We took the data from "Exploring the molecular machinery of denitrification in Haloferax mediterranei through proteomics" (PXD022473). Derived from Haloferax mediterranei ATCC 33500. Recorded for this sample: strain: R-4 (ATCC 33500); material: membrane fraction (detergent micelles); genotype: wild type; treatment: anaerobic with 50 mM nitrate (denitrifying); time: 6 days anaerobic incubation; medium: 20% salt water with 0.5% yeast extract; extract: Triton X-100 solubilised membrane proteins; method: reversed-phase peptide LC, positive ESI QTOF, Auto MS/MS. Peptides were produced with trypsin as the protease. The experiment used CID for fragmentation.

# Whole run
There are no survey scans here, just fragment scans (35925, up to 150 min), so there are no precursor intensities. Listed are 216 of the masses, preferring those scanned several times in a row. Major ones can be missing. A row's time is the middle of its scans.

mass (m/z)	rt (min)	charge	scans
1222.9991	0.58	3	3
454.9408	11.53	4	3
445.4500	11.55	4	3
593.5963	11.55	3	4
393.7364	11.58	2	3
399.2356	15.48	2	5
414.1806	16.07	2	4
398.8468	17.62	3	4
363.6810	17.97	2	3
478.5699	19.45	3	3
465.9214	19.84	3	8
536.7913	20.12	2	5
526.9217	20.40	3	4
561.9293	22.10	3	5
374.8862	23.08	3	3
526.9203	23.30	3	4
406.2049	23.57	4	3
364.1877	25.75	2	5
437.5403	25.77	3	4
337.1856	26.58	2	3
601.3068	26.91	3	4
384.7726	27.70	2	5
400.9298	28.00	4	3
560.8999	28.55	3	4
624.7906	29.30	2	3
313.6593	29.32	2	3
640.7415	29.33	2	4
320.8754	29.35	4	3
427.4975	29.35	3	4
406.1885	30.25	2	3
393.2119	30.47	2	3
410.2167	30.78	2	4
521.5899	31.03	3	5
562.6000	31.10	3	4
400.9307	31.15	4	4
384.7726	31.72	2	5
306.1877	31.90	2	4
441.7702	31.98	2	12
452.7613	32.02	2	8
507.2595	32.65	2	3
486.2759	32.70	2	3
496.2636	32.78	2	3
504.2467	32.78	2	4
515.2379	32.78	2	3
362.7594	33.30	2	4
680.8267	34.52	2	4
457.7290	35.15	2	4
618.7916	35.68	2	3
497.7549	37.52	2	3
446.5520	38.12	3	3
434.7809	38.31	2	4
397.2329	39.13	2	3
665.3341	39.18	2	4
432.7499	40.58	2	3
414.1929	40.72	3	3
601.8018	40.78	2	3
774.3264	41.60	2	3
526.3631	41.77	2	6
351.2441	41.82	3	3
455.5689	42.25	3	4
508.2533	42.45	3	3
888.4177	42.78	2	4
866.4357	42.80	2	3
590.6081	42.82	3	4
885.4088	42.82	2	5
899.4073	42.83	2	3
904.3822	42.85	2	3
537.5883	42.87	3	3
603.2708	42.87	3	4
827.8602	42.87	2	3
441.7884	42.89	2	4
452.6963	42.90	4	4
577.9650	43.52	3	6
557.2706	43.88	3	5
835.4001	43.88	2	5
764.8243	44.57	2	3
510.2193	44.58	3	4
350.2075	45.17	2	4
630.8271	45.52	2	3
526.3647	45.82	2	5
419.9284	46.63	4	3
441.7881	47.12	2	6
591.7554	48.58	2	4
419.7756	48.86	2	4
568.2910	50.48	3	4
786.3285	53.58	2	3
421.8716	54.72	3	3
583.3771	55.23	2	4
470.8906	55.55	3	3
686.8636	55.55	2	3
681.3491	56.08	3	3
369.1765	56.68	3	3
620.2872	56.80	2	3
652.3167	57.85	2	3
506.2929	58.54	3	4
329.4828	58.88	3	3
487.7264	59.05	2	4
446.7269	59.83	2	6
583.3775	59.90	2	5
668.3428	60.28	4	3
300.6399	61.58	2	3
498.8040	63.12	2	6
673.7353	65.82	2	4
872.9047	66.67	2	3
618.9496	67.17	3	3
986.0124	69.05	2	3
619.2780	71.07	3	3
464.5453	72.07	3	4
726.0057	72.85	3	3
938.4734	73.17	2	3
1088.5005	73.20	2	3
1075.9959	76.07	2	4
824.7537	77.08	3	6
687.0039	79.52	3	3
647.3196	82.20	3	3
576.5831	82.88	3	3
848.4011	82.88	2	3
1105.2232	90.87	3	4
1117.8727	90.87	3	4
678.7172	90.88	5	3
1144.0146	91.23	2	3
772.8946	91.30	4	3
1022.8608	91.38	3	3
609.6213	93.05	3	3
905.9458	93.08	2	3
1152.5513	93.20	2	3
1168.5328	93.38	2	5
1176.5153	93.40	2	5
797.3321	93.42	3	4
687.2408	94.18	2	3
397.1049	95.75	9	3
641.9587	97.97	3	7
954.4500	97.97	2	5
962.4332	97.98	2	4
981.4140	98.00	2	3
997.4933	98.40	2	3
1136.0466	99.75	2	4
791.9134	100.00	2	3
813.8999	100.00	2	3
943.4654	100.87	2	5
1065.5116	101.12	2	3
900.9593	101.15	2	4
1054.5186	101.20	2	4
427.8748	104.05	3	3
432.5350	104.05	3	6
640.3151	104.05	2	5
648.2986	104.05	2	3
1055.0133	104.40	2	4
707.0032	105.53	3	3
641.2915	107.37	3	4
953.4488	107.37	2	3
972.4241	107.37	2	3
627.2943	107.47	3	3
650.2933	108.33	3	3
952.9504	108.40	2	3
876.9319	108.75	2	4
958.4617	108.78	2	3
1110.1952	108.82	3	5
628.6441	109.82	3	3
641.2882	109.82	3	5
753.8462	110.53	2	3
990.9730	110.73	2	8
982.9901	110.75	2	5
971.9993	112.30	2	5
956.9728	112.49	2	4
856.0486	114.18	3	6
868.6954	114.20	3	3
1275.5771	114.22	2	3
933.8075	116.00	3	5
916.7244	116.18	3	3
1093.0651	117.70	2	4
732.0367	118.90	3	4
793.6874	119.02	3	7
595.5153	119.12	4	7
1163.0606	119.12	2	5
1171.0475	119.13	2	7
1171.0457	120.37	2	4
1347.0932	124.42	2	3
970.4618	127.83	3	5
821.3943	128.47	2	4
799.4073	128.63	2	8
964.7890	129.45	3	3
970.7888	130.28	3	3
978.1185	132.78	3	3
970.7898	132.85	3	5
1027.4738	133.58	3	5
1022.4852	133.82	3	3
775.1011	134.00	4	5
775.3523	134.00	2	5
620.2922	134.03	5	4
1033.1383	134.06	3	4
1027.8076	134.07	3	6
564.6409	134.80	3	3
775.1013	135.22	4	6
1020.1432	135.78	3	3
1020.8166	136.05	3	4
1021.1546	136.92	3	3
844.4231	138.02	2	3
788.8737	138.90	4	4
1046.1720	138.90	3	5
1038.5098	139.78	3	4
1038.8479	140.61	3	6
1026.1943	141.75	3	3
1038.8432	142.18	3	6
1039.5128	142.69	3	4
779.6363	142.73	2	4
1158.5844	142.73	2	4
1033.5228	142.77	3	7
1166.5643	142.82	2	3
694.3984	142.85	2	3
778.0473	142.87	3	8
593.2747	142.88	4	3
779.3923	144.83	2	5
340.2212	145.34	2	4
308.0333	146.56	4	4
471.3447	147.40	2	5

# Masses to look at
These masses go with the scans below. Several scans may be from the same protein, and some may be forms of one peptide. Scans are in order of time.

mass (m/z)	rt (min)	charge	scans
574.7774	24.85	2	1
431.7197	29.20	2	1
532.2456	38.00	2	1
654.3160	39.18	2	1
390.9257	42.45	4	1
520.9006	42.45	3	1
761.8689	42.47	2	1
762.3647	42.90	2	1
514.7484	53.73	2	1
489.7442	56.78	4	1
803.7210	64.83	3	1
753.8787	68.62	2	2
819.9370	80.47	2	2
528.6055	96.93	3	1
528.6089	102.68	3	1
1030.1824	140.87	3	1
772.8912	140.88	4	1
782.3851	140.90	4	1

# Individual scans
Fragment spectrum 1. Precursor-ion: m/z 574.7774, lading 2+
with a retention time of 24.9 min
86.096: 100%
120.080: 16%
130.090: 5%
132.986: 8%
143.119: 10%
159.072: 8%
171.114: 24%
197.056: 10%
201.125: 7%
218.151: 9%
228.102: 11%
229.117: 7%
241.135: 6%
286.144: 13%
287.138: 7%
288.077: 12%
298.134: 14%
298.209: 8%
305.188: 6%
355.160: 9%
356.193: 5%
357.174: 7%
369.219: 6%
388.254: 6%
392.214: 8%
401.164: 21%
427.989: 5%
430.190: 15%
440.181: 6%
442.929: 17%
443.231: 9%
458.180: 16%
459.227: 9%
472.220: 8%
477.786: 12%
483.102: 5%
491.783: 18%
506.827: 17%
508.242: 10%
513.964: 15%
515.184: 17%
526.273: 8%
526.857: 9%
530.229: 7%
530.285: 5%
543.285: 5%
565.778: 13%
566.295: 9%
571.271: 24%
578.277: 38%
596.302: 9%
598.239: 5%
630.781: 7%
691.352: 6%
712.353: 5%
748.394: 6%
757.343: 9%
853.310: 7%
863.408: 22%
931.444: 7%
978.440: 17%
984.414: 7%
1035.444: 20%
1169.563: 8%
Fragment annotation: 218.151 (y2) | 305.188 (y3) | 392.214 (y4) | 578.277 (y6) | 691.352 (y7) | 748.394 (y8) | 863.408 (y9) | 978.440 (y10) | 1035.444 (y11) | 171.114 (b2) | 286.144 (b3) | 401.164 (b4) | 458.180 (b5) | 571.271 (b6) | 757.343 (b8) | 201.125 (y2-NH3) | 440.181 (b5-H2O) | 984.414 (b11-H2O) | 143.119 (a2) | 430.190 (a5) | 565.778 (prec-H2O++) | 357.174 (DGLA internal) | 86.096 (immonium L/I)
Best match: LGDDGLADSSAK, probability 99%

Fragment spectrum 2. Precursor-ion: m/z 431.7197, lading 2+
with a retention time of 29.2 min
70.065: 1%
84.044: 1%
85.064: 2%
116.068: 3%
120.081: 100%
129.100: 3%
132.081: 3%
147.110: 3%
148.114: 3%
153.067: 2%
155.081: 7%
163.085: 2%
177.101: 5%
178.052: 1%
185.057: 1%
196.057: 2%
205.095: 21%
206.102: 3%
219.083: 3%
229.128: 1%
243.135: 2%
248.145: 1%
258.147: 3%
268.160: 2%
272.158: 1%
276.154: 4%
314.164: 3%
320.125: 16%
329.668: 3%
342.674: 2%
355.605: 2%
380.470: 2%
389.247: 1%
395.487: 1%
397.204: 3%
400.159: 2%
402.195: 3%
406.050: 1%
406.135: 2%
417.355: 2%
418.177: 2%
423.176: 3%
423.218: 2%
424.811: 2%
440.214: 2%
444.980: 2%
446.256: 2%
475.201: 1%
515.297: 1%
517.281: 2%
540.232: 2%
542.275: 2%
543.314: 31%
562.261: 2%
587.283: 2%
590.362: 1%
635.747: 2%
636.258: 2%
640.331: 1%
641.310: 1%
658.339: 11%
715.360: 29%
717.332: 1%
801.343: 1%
Fragment annotation: 147.110 (y1) | 276.154 (y2) | 389.247 (y3) | 446.256 (y4) | 543.314 (y5) | 272.158 (y5++) | 658.339 (y6) | 329.668 (y6++) | 715.360 (y7) | 205.095 (b2) | 320.125 (b3) | 587.283 (b6) | 258.147 (y2-H2O) | 640.331 (y6-H2O) | 641.310 (y6-NH3) | 177.101 (a2) | 155.081 (PG internal) | 243.135 (IE internal) | 397.204 (PGIE internal) | 70.065 (immonium P) | 84.044 (immonium E-H2O) | 120.081 (immonium F)
Best match: FGDPGIEK, probability 99%

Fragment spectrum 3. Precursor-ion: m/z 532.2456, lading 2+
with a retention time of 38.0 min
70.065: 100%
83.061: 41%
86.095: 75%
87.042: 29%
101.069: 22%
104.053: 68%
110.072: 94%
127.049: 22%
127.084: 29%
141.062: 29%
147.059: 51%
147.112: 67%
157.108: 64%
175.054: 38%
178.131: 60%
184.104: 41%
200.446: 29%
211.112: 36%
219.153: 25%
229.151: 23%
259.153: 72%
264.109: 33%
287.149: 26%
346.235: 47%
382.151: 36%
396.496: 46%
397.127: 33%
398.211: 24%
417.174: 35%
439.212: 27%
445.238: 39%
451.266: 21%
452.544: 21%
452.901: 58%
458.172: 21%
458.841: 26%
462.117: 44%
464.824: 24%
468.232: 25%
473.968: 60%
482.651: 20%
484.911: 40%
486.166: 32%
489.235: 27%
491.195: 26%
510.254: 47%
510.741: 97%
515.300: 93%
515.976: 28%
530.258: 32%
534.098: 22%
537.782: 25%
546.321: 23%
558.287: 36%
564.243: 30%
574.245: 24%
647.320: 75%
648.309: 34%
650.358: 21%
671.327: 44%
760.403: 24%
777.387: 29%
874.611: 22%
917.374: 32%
Fragment annotation: 147.112 (y1) | 439.212 (y3) | 510.254 (y4) | 647.320 (y5) | 760.403 (y6) | 175.054 (b1) | 417.174 (b3) | 917.374 (b7) | 147.059 (a1) | 86.095 (immonium L/I) | 104.053 (immonium M) | 110.072 (immonium H)
Best match: [Carbamyl]-MEIHAYEK, probability 80%

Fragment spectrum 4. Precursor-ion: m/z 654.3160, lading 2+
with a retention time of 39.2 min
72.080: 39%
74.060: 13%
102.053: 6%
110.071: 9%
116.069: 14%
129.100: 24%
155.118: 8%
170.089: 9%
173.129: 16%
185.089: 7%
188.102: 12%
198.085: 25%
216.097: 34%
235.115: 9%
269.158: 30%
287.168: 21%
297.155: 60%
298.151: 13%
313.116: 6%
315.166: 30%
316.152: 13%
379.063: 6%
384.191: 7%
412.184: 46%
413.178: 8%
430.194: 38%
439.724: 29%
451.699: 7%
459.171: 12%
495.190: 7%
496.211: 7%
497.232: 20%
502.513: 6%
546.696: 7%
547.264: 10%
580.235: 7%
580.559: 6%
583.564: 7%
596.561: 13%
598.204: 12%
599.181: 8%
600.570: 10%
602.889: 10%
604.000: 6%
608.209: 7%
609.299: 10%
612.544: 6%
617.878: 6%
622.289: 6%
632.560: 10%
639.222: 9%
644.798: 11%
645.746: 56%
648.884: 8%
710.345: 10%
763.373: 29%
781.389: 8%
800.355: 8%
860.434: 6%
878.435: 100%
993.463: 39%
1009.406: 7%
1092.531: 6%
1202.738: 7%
Fragment annotation: 116.069 (y1) | 496.211 (y4) | 609.299 (y5) | 710.345 (y6) | 781.389 (y7) | 878.435 (y8) | 439.724 (y8++) | 993.463 (y9) | 497.232 (y9++) | 1092.531 (y10) | 216.097 (b3) | 315.166 (b4) | 430.194 (b5) | 763.373 (y7-H2O) | 860.434 (y8-H2O) | 198.085 (b3-H2O) | 297.155 (b4-H2O) | 412.184 (b5-H2O) | 188.102 (a3) | 316.152 (TVD internal) | 72.080 (immonium V) | 74.060 (immonium T) | 110.071 (immonium H)
Best match: GGTVDPATLNEHP, probability 99%

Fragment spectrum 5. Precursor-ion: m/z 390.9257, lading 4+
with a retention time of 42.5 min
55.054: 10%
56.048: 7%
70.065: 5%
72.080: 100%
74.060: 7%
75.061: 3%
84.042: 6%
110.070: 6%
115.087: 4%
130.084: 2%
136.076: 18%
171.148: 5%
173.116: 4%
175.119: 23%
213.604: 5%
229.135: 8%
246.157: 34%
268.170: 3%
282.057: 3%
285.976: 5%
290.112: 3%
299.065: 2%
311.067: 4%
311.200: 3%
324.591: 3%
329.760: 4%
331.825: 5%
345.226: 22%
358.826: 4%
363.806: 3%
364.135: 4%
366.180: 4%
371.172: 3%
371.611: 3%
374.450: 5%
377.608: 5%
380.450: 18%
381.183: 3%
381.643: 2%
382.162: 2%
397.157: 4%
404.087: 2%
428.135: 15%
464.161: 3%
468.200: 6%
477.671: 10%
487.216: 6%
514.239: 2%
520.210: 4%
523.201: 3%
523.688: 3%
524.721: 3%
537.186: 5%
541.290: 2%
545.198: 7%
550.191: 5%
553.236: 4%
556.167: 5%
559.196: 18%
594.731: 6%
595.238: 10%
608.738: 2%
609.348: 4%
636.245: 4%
Fragment annotation: 175.119 (y1) | 246.157 (y2) | 345.226 (y3) | 173.116 (y3++) | 468.200 (y11+++) | 487.216 (y12+++) | 428.135 (b7++) | 477.671 (b8++) | 559.196 (b9++) | 608.738 (b10++) | 550.191 (b9-H2O++) | 74.060 (a1) | 72.080 (immonium V) | 110.070 (immonium H) | 136.076 (immonium Y)
Best match: TGENHYDVYVVAR plus a calcium ion in place of two protons (+37.947 Da), site not determined, probability 90%

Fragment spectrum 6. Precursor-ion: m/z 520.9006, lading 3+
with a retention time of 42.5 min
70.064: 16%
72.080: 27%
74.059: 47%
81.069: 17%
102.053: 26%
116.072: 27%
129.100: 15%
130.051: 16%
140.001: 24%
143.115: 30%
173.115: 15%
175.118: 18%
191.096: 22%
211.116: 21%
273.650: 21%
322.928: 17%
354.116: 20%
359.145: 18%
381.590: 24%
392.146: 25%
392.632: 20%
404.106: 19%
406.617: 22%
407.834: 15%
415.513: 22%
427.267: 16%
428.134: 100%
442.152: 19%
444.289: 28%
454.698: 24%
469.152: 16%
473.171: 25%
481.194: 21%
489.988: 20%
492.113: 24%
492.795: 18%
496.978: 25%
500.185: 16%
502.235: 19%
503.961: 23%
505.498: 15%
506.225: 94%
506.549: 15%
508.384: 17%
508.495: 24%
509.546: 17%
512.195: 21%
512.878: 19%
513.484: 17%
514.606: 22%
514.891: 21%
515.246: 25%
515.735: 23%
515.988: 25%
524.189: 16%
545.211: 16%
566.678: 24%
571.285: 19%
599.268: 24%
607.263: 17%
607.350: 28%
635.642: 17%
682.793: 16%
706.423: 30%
Fragment annotation: 175.118 (y1) | 173.115 (y3++) | 444.289 (y4) | 607.350 (y5) | 706.423 (y6) | 428.134 (b7++) | 427.267 (y4-NH3) | 469.152 (b8-NH3++) | 74.059 (a1) | 514.891 (prec-H2O+++) | 72.080 (immonium V)
Best match: TGENHYDVYVVAR with a potassium ion in place of a proton (+37.956 Da) (unlocalised), probability 40%

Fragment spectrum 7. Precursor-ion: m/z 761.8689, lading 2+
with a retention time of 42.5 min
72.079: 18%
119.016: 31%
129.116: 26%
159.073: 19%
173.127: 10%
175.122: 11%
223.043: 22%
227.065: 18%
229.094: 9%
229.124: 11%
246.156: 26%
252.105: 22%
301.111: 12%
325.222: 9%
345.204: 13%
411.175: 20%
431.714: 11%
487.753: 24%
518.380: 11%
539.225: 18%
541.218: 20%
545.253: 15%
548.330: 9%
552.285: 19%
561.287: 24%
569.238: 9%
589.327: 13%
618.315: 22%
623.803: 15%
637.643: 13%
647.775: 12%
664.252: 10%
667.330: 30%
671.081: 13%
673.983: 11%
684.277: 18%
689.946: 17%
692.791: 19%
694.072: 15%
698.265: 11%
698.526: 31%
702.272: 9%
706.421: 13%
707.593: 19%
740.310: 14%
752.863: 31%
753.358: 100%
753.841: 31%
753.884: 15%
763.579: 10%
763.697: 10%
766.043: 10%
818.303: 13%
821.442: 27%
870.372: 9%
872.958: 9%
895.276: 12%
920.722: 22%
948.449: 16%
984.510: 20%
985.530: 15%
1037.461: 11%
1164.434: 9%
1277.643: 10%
Fragment annotation: 175.122 (y1) | 246.156 (y2) | 706.421 (y6) | 821.442 (y7) | 984.510 (y8) | 561.287 (y9++) | 618.315 (y10++) | 159.073 (b2) | 539.225 (b5) | 702.272 (b6) | 345.204 (y6-NH3++) | 552.285 (y9-H2O++) | 684.277 (b6-H2O) | 752.863 (prec-H2O++) | 753.358 (prec-NH3++) | 301.111 (GEN internal) | 72.079 (immonium V)
Best match: TGENHYDVYVVAR, probability 99%

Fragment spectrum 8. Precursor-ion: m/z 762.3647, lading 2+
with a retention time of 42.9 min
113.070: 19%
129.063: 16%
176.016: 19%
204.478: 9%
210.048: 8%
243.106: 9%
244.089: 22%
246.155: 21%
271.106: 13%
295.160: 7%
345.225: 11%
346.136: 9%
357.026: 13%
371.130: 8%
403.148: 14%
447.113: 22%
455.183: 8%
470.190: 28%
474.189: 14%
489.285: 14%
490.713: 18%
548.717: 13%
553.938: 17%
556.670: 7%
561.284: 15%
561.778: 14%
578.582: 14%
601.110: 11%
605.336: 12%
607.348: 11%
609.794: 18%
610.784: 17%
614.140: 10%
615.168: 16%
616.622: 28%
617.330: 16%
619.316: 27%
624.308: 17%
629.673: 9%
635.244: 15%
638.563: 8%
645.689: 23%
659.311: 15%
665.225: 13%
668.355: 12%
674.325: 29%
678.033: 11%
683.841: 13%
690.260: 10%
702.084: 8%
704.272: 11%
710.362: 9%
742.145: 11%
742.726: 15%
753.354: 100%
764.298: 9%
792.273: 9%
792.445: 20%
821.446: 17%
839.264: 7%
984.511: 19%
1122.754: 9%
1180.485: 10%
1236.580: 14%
Against scan 7, this peptide measures about 0.99 Da heavier. The peaks in common include that scan's y2, y7, y8 and y9++.
Fragment annotation: 246.155 (y2) | 345.225 (y3) | 607.348 (y5) | 821.446 (y7) | 984.511 (y8) | 561.284 (y9++) | 1236.580 (y10) | 403.148 (b4) | 609.794 (y10-H2O++) | 674.325 (y11-H2O++) | 753.354 (prec-H2O++)
Best match: TGEN[Deamidated]HYDVYVVAR, probability 90%

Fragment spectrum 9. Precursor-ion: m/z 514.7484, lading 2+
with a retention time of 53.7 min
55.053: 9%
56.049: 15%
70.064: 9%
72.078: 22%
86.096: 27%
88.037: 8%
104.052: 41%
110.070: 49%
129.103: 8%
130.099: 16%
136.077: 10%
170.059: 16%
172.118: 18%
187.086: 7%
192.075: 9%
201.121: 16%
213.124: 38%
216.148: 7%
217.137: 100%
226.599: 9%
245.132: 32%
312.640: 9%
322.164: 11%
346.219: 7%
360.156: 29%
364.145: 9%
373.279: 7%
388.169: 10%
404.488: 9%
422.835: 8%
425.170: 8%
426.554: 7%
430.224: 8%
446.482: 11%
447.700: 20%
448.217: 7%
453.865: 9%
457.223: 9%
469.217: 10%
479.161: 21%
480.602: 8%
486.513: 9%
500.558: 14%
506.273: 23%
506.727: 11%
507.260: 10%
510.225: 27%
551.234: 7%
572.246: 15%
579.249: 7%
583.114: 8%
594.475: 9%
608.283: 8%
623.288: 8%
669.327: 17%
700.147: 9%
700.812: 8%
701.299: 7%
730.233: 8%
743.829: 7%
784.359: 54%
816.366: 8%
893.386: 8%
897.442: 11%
Fragment annotation: 213.124 (y2) | 506.273 (y5) | 669.327 (y6) | 784.359 (y7) | 897.442 (y8) | 245.132 (b2) | 360.156 (b3) | 816.366 (b7) | 457.223 (b8++) | 448.217 (b8-H2O++) | 217.137 (a2) | 70.064 (immonium P) | 72.078 (immonium V) | 86.096 (immonium L/I) | 104.052 (immonium M) | 110.070 (immonium H) | 136.077 (immonium Y)
Best match: MLDYGVHPP, probability 99%

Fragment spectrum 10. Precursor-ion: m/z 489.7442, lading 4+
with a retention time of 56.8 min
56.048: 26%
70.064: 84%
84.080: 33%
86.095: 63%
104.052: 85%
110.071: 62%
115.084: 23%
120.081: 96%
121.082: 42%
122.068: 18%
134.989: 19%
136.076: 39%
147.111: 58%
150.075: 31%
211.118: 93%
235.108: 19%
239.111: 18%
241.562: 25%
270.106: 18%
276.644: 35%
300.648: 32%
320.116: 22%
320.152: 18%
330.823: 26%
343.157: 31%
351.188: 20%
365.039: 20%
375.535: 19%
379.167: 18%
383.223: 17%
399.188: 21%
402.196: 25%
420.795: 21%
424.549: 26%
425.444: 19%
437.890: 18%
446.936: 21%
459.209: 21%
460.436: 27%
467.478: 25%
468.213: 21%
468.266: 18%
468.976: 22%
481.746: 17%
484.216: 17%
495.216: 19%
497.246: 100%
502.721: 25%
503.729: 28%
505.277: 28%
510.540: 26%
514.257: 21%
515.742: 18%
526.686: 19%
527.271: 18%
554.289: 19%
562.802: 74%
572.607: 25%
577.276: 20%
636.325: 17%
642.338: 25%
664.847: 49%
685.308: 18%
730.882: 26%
Fragment annotation: 147.111 (y1) | 505.277 (y8++) | 562.802 (y9++) | 375.535 (y9+++) | 636.325 (y10++) | 424.549 (y10+++) | 664.847 (y11++) | 497.246 (b5) | 685.308 (b7) | 343.157 (b7++) | 554.289 (y9-NH3++) | 211.118 (b2-NH3) | 270.106 (PGD internal) | 70.064 (immonium P) | 84.080 (immonium K-NH3) | 86.095 (immonium L/I) | 104.052 (immonium M) | 110.071 (immonium H) | 120.081 (immonium F) | 136.076 (immonium Y)
Best match: ARPGDMGFDIVHYNVHK, probability 90%

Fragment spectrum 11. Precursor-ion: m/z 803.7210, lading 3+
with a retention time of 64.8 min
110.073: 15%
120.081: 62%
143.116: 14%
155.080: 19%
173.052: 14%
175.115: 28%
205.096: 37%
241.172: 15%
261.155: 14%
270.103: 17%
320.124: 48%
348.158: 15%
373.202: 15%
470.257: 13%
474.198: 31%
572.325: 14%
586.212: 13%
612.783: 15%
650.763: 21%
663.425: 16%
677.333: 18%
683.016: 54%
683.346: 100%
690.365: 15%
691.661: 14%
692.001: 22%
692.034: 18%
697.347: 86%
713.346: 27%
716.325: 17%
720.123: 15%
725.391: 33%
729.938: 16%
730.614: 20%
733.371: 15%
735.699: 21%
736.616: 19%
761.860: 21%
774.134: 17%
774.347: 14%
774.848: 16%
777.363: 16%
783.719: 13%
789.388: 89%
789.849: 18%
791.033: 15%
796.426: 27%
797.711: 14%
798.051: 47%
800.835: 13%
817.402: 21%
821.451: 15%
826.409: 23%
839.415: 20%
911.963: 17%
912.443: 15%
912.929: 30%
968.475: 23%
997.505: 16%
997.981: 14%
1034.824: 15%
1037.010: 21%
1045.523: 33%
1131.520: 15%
Fragment annotation: 175.115 (y1) | 821.451 (y7) | 761.860 (y13++) | 968.475 (y16++) | 1045.523 (y18++) | 697.347 (y18+++) | 1131.520 (y20++) | 205.096 (b2) | 320.124 (b3) | 474.198 (b5) | 716.325 (b7) | 1037.010 (y18-NH3++) | 797.711 (prec-H2O+++) | 798.051 (prec-NH3+++) | 110.073 (immonium H) | 120.081 (immonium F)
Best match: FGDPGIEK[Carbamyl]TGENHYDVYVVAR, probability 35%

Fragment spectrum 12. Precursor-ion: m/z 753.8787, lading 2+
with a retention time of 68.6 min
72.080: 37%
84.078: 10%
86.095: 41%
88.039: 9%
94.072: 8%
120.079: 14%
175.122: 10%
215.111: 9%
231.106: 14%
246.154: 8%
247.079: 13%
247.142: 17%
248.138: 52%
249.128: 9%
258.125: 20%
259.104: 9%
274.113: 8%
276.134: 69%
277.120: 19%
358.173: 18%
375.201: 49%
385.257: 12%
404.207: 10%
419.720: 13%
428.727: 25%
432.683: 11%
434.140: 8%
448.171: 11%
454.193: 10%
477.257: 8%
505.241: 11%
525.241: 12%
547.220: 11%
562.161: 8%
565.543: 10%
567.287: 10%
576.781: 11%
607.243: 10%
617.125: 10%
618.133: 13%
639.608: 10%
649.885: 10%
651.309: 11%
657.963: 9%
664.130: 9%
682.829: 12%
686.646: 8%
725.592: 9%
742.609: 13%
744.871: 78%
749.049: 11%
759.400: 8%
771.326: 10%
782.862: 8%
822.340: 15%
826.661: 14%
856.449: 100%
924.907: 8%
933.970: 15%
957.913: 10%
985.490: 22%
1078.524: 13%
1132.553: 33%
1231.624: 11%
Fragment annotation: 175.122 (y1) | 385.257 (y3) | 759.400 (y7) | 856.449 (y8) | 428.727 (y8++) | 985.490 (y9) | 1132.553 (y10) | 1231.624 (y11) | 276.134 (b2) | 375.201 (b3) | 651.309 (b5) | 419.720 (y8-H2O++) | 258.125 (b2-H2O) | 259.104 (b2-NH3) | 358.173 (b3-NH3) | 505.241 (b4-NH3) | 248.138 (a2) | 744.871 (prec-H2O++) | 247.142 (FV internal) | 72.080 (immonium V) | 86.095 (immonium L/I) | 120.079 (immonium F)
Best match: QFVFEPGTSEPLR, probability 90%

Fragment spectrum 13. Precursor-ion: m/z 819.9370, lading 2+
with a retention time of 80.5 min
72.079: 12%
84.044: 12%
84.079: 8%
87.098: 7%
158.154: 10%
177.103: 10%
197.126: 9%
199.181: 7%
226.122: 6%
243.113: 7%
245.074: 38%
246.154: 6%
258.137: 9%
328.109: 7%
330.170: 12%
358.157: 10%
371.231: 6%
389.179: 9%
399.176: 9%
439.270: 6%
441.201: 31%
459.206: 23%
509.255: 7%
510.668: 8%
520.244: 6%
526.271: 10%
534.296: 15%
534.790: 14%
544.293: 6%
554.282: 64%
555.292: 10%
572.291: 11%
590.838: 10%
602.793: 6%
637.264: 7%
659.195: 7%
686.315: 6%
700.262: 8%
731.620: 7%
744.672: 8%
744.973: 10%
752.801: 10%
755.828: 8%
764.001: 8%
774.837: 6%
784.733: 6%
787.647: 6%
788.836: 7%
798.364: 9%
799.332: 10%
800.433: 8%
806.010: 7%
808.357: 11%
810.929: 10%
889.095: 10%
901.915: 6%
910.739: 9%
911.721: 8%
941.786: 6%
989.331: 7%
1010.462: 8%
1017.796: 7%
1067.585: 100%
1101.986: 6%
Fragment annotation: 246.154 (y2) | 800.433 (y7) | 1067.585 (y10) | 534.296 (y10++) | 590.838 (y11++) | 245.074 (b2) | 358.157 (b3) | 459.206 (b4) | 572.291 (b5) | 441.201 (b4-H2O) | 554.282 (b5-H2O) | 330.170 (a3) | 544.293 (a5) | 810.929 (prec-H2O++) | 84.044 (immonium E-H2O)
Best match: DELTLPGLSEPQLAR, probability 90%

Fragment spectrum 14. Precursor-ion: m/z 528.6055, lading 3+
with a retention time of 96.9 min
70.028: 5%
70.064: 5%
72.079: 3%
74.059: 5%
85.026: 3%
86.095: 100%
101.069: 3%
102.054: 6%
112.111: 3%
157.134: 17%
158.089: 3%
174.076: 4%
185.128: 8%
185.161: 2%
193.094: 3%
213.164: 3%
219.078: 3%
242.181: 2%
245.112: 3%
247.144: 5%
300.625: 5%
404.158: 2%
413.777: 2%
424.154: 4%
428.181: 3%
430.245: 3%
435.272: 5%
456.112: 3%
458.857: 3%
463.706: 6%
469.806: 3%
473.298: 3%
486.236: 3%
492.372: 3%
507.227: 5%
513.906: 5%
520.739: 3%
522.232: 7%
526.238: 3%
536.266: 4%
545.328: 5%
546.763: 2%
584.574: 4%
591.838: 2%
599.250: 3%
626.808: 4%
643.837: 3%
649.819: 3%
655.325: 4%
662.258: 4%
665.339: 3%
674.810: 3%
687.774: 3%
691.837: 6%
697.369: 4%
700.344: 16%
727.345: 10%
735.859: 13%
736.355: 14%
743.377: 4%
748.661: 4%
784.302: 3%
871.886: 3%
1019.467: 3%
Fragment annotation: no ion series assigned
Best match: no confident match

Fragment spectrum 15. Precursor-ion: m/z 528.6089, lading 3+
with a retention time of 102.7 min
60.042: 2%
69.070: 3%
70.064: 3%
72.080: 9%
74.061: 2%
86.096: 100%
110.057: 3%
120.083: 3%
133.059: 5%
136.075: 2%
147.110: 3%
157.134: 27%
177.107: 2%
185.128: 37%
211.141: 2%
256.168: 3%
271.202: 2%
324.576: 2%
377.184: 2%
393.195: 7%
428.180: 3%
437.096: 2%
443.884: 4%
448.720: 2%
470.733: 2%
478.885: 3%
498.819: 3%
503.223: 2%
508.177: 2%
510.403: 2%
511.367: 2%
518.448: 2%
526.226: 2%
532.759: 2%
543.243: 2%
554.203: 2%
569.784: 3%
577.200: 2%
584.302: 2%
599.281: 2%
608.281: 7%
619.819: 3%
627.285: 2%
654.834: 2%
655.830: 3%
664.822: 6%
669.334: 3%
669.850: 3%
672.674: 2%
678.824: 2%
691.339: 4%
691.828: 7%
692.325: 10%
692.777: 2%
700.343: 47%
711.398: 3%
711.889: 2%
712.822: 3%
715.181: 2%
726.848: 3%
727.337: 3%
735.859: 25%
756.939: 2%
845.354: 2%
Fragment annotation: no ion series assigned
Best match: none found

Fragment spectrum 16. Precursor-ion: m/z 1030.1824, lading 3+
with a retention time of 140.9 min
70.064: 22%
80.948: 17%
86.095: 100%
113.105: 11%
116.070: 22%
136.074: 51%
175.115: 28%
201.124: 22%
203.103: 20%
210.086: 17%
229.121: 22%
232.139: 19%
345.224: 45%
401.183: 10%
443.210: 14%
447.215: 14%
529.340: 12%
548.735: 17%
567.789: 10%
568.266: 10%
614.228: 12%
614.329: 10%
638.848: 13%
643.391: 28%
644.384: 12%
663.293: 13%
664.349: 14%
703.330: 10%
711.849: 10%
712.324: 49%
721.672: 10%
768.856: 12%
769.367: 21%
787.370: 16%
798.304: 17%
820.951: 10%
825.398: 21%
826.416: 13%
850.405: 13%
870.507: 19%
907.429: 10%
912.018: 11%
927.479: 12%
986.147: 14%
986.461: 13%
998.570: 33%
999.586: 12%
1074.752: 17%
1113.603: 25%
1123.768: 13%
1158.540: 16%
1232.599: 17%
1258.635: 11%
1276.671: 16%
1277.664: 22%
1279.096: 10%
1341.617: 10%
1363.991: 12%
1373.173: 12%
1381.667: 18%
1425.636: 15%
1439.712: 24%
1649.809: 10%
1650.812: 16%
Fragment annotation: 175.115 (y1) | 232.139 (y2) | 345.224 (y3) | 529.340 (y5) | 643.391 (y6) | 870.507 (y8) | 998.570 (y10) | 1113.603 (y11) | 1276.671 (y12) | 638.848 (y12++) | 1439.712 (y13) | 229.121 (b2) | 443.210 (b4) | 712.324 (b14++) | 768.856 (b15++) | 1649.809 (b16) | 825.398 (b16++) | 1258.635 (y12-H2O) | 711.849 (y13-NH3++) | 703.330 (b14-H2O++) | 1158.540 (b22-NH3++) | 201.124 (a2) | 86.095 (immonium L/I) | 136.074 (immonium Y) | 1277.664 (y12 isotope) | 1650.812 (b16 isotope)
Best match: DIVDIAEMVHDAGGLLYYDGANLNALLGR, probability 90%

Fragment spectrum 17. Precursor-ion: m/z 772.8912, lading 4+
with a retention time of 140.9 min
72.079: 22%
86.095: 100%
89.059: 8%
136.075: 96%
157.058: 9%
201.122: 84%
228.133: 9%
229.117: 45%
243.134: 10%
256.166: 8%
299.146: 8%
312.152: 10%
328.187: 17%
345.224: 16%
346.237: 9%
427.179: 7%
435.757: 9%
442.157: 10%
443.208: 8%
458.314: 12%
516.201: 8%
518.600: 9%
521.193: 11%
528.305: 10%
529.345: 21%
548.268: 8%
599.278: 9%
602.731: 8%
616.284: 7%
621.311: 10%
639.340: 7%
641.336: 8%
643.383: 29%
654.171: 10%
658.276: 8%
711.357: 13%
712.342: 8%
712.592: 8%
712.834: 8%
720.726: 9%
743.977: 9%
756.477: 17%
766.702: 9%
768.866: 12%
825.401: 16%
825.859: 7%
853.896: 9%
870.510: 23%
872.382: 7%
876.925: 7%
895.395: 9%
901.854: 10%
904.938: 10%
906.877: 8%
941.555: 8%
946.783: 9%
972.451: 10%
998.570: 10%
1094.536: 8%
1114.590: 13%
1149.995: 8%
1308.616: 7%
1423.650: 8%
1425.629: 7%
The same neutral mass as scan 16, at another charge and at about the same time. The peaks in common include scan 16's b4, b15++, b16++, y3, y5, y6, y8 and y10.
Fragment annotation: 345.224 (y3) | 458.314 (y4) | 529.345 (y5) | 643.383 (y6) | 756.477 (y7) | 870.510 (y8) | 435.757 (y8++) | 941.555 (y9) | 998.570 (y10) | 229.117 (b2) | 328.187 (b3) | 443.208 (b4) | 1423.650 (b14) | 712.342 (b14++) | 768.866 (b15++) | 825.401 (b16++) | 711.357 (y13-H2O++) | 201.122 (a2) | 228.133 (NL internal) | 442.157 (YYD internal) | 72.079 (immonium V) | 86.095 (immonium L/I) | 136.075 (immonium Y)
Best match: DIVDIAEMVHDAGGLLYYDGANLNALLGR, probability 99%

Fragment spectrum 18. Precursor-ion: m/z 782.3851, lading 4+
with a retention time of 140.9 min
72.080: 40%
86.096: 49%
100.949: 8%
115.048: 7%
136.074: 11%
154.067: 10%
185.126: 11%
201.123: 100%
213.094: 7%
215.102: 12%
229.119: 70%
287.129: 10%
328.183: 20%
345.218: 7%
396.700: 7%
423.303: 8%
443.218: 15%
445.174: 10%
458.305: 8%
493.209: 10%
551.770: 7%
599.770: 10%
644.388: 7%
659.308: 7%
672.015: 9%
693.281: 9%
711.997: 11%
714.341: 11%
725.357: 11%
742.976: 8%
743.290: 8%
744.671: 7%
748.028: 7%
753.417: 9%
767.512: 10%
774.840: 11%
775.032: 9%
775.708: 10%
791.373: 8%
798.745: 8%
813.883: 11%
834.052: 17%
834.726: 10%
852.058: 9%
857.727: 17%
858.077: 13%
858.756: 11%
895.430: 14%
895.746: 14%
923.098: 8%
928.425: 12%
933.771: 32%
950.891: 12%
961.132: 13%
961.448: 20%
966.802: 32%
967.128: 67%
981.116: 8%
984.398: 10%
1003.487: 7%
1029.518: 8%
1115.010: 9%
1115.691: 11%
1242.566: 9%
Fragment annotation: no ion series assigned
Best match: none found

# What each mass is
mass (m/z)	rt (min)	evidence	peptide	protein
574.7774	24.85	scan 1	LGDDGLADSSAK	gcvP
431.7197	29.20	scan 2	FGDPGIEK	cbaB
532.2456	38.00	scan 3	[Carbamyl]-MEIHAYEK (uncertain)	cbaB, if the peptide is right
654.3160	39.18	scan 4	GGTVDPATLNEHP	cbaB
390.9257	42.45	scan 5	TGENHYDVYVVAR + a calcium ion in place of two protons (+37.947 Da) (site open)	cbaB
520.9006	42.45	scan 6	TGENHYDVYVVAR + a potassium ion in place of a proton (+37.956 Da) (site open) (only a guess)	cbaB, if the peptide is right
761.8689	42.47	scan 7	TGENHYDVYVVAR	cbaB
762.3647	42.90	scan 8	TGEN[Deamidated]HYDVYVVAR	cbaB
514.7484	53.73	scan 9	MLDYGVHPP	gcvP
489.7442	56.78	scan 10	ARPGDMGFDIVHYNVHK	gcvP
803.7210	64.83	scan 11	FGDPGIEK[Carbamyl]TGENHYDVYVVAR (only a guess)	cbaB, if the peptide is right
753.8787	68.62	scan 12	QFVFEPGTSEPLR	cbaB
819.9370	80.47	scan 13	DELTLPGLSEPQLAR	gcvP
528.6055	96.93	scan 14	unassigned	-
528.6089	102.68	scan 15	unassigned	-
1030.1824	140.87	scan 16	DIVDIAEMVHDAGGLLYYDGANLNALLGR	gcvP
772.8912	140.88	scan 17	DIVDIAEMVHDAGGLLYYDGANLNALLGR	gcvP
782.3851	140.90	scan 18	unassigned	-

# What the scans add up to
- Scans 1, 9, 10, 13, 16 and 17: 5 peptides of glycine dehydrogenase (aminomethyl-transferring) (gcvP, I3R782). These scans cover residues 41-55, 223-268, 338-349 and 390-398 of its 473 residues.
- Scans 2, 4, 5, 7, 8 and 12: 4 peptides of Cytochrome C oxidase subunit II (cbaB, I3R352). These scans cover residues 41-53 and 55-88 of its 182 residues. Scans 3, 6 and 11 may belong here too.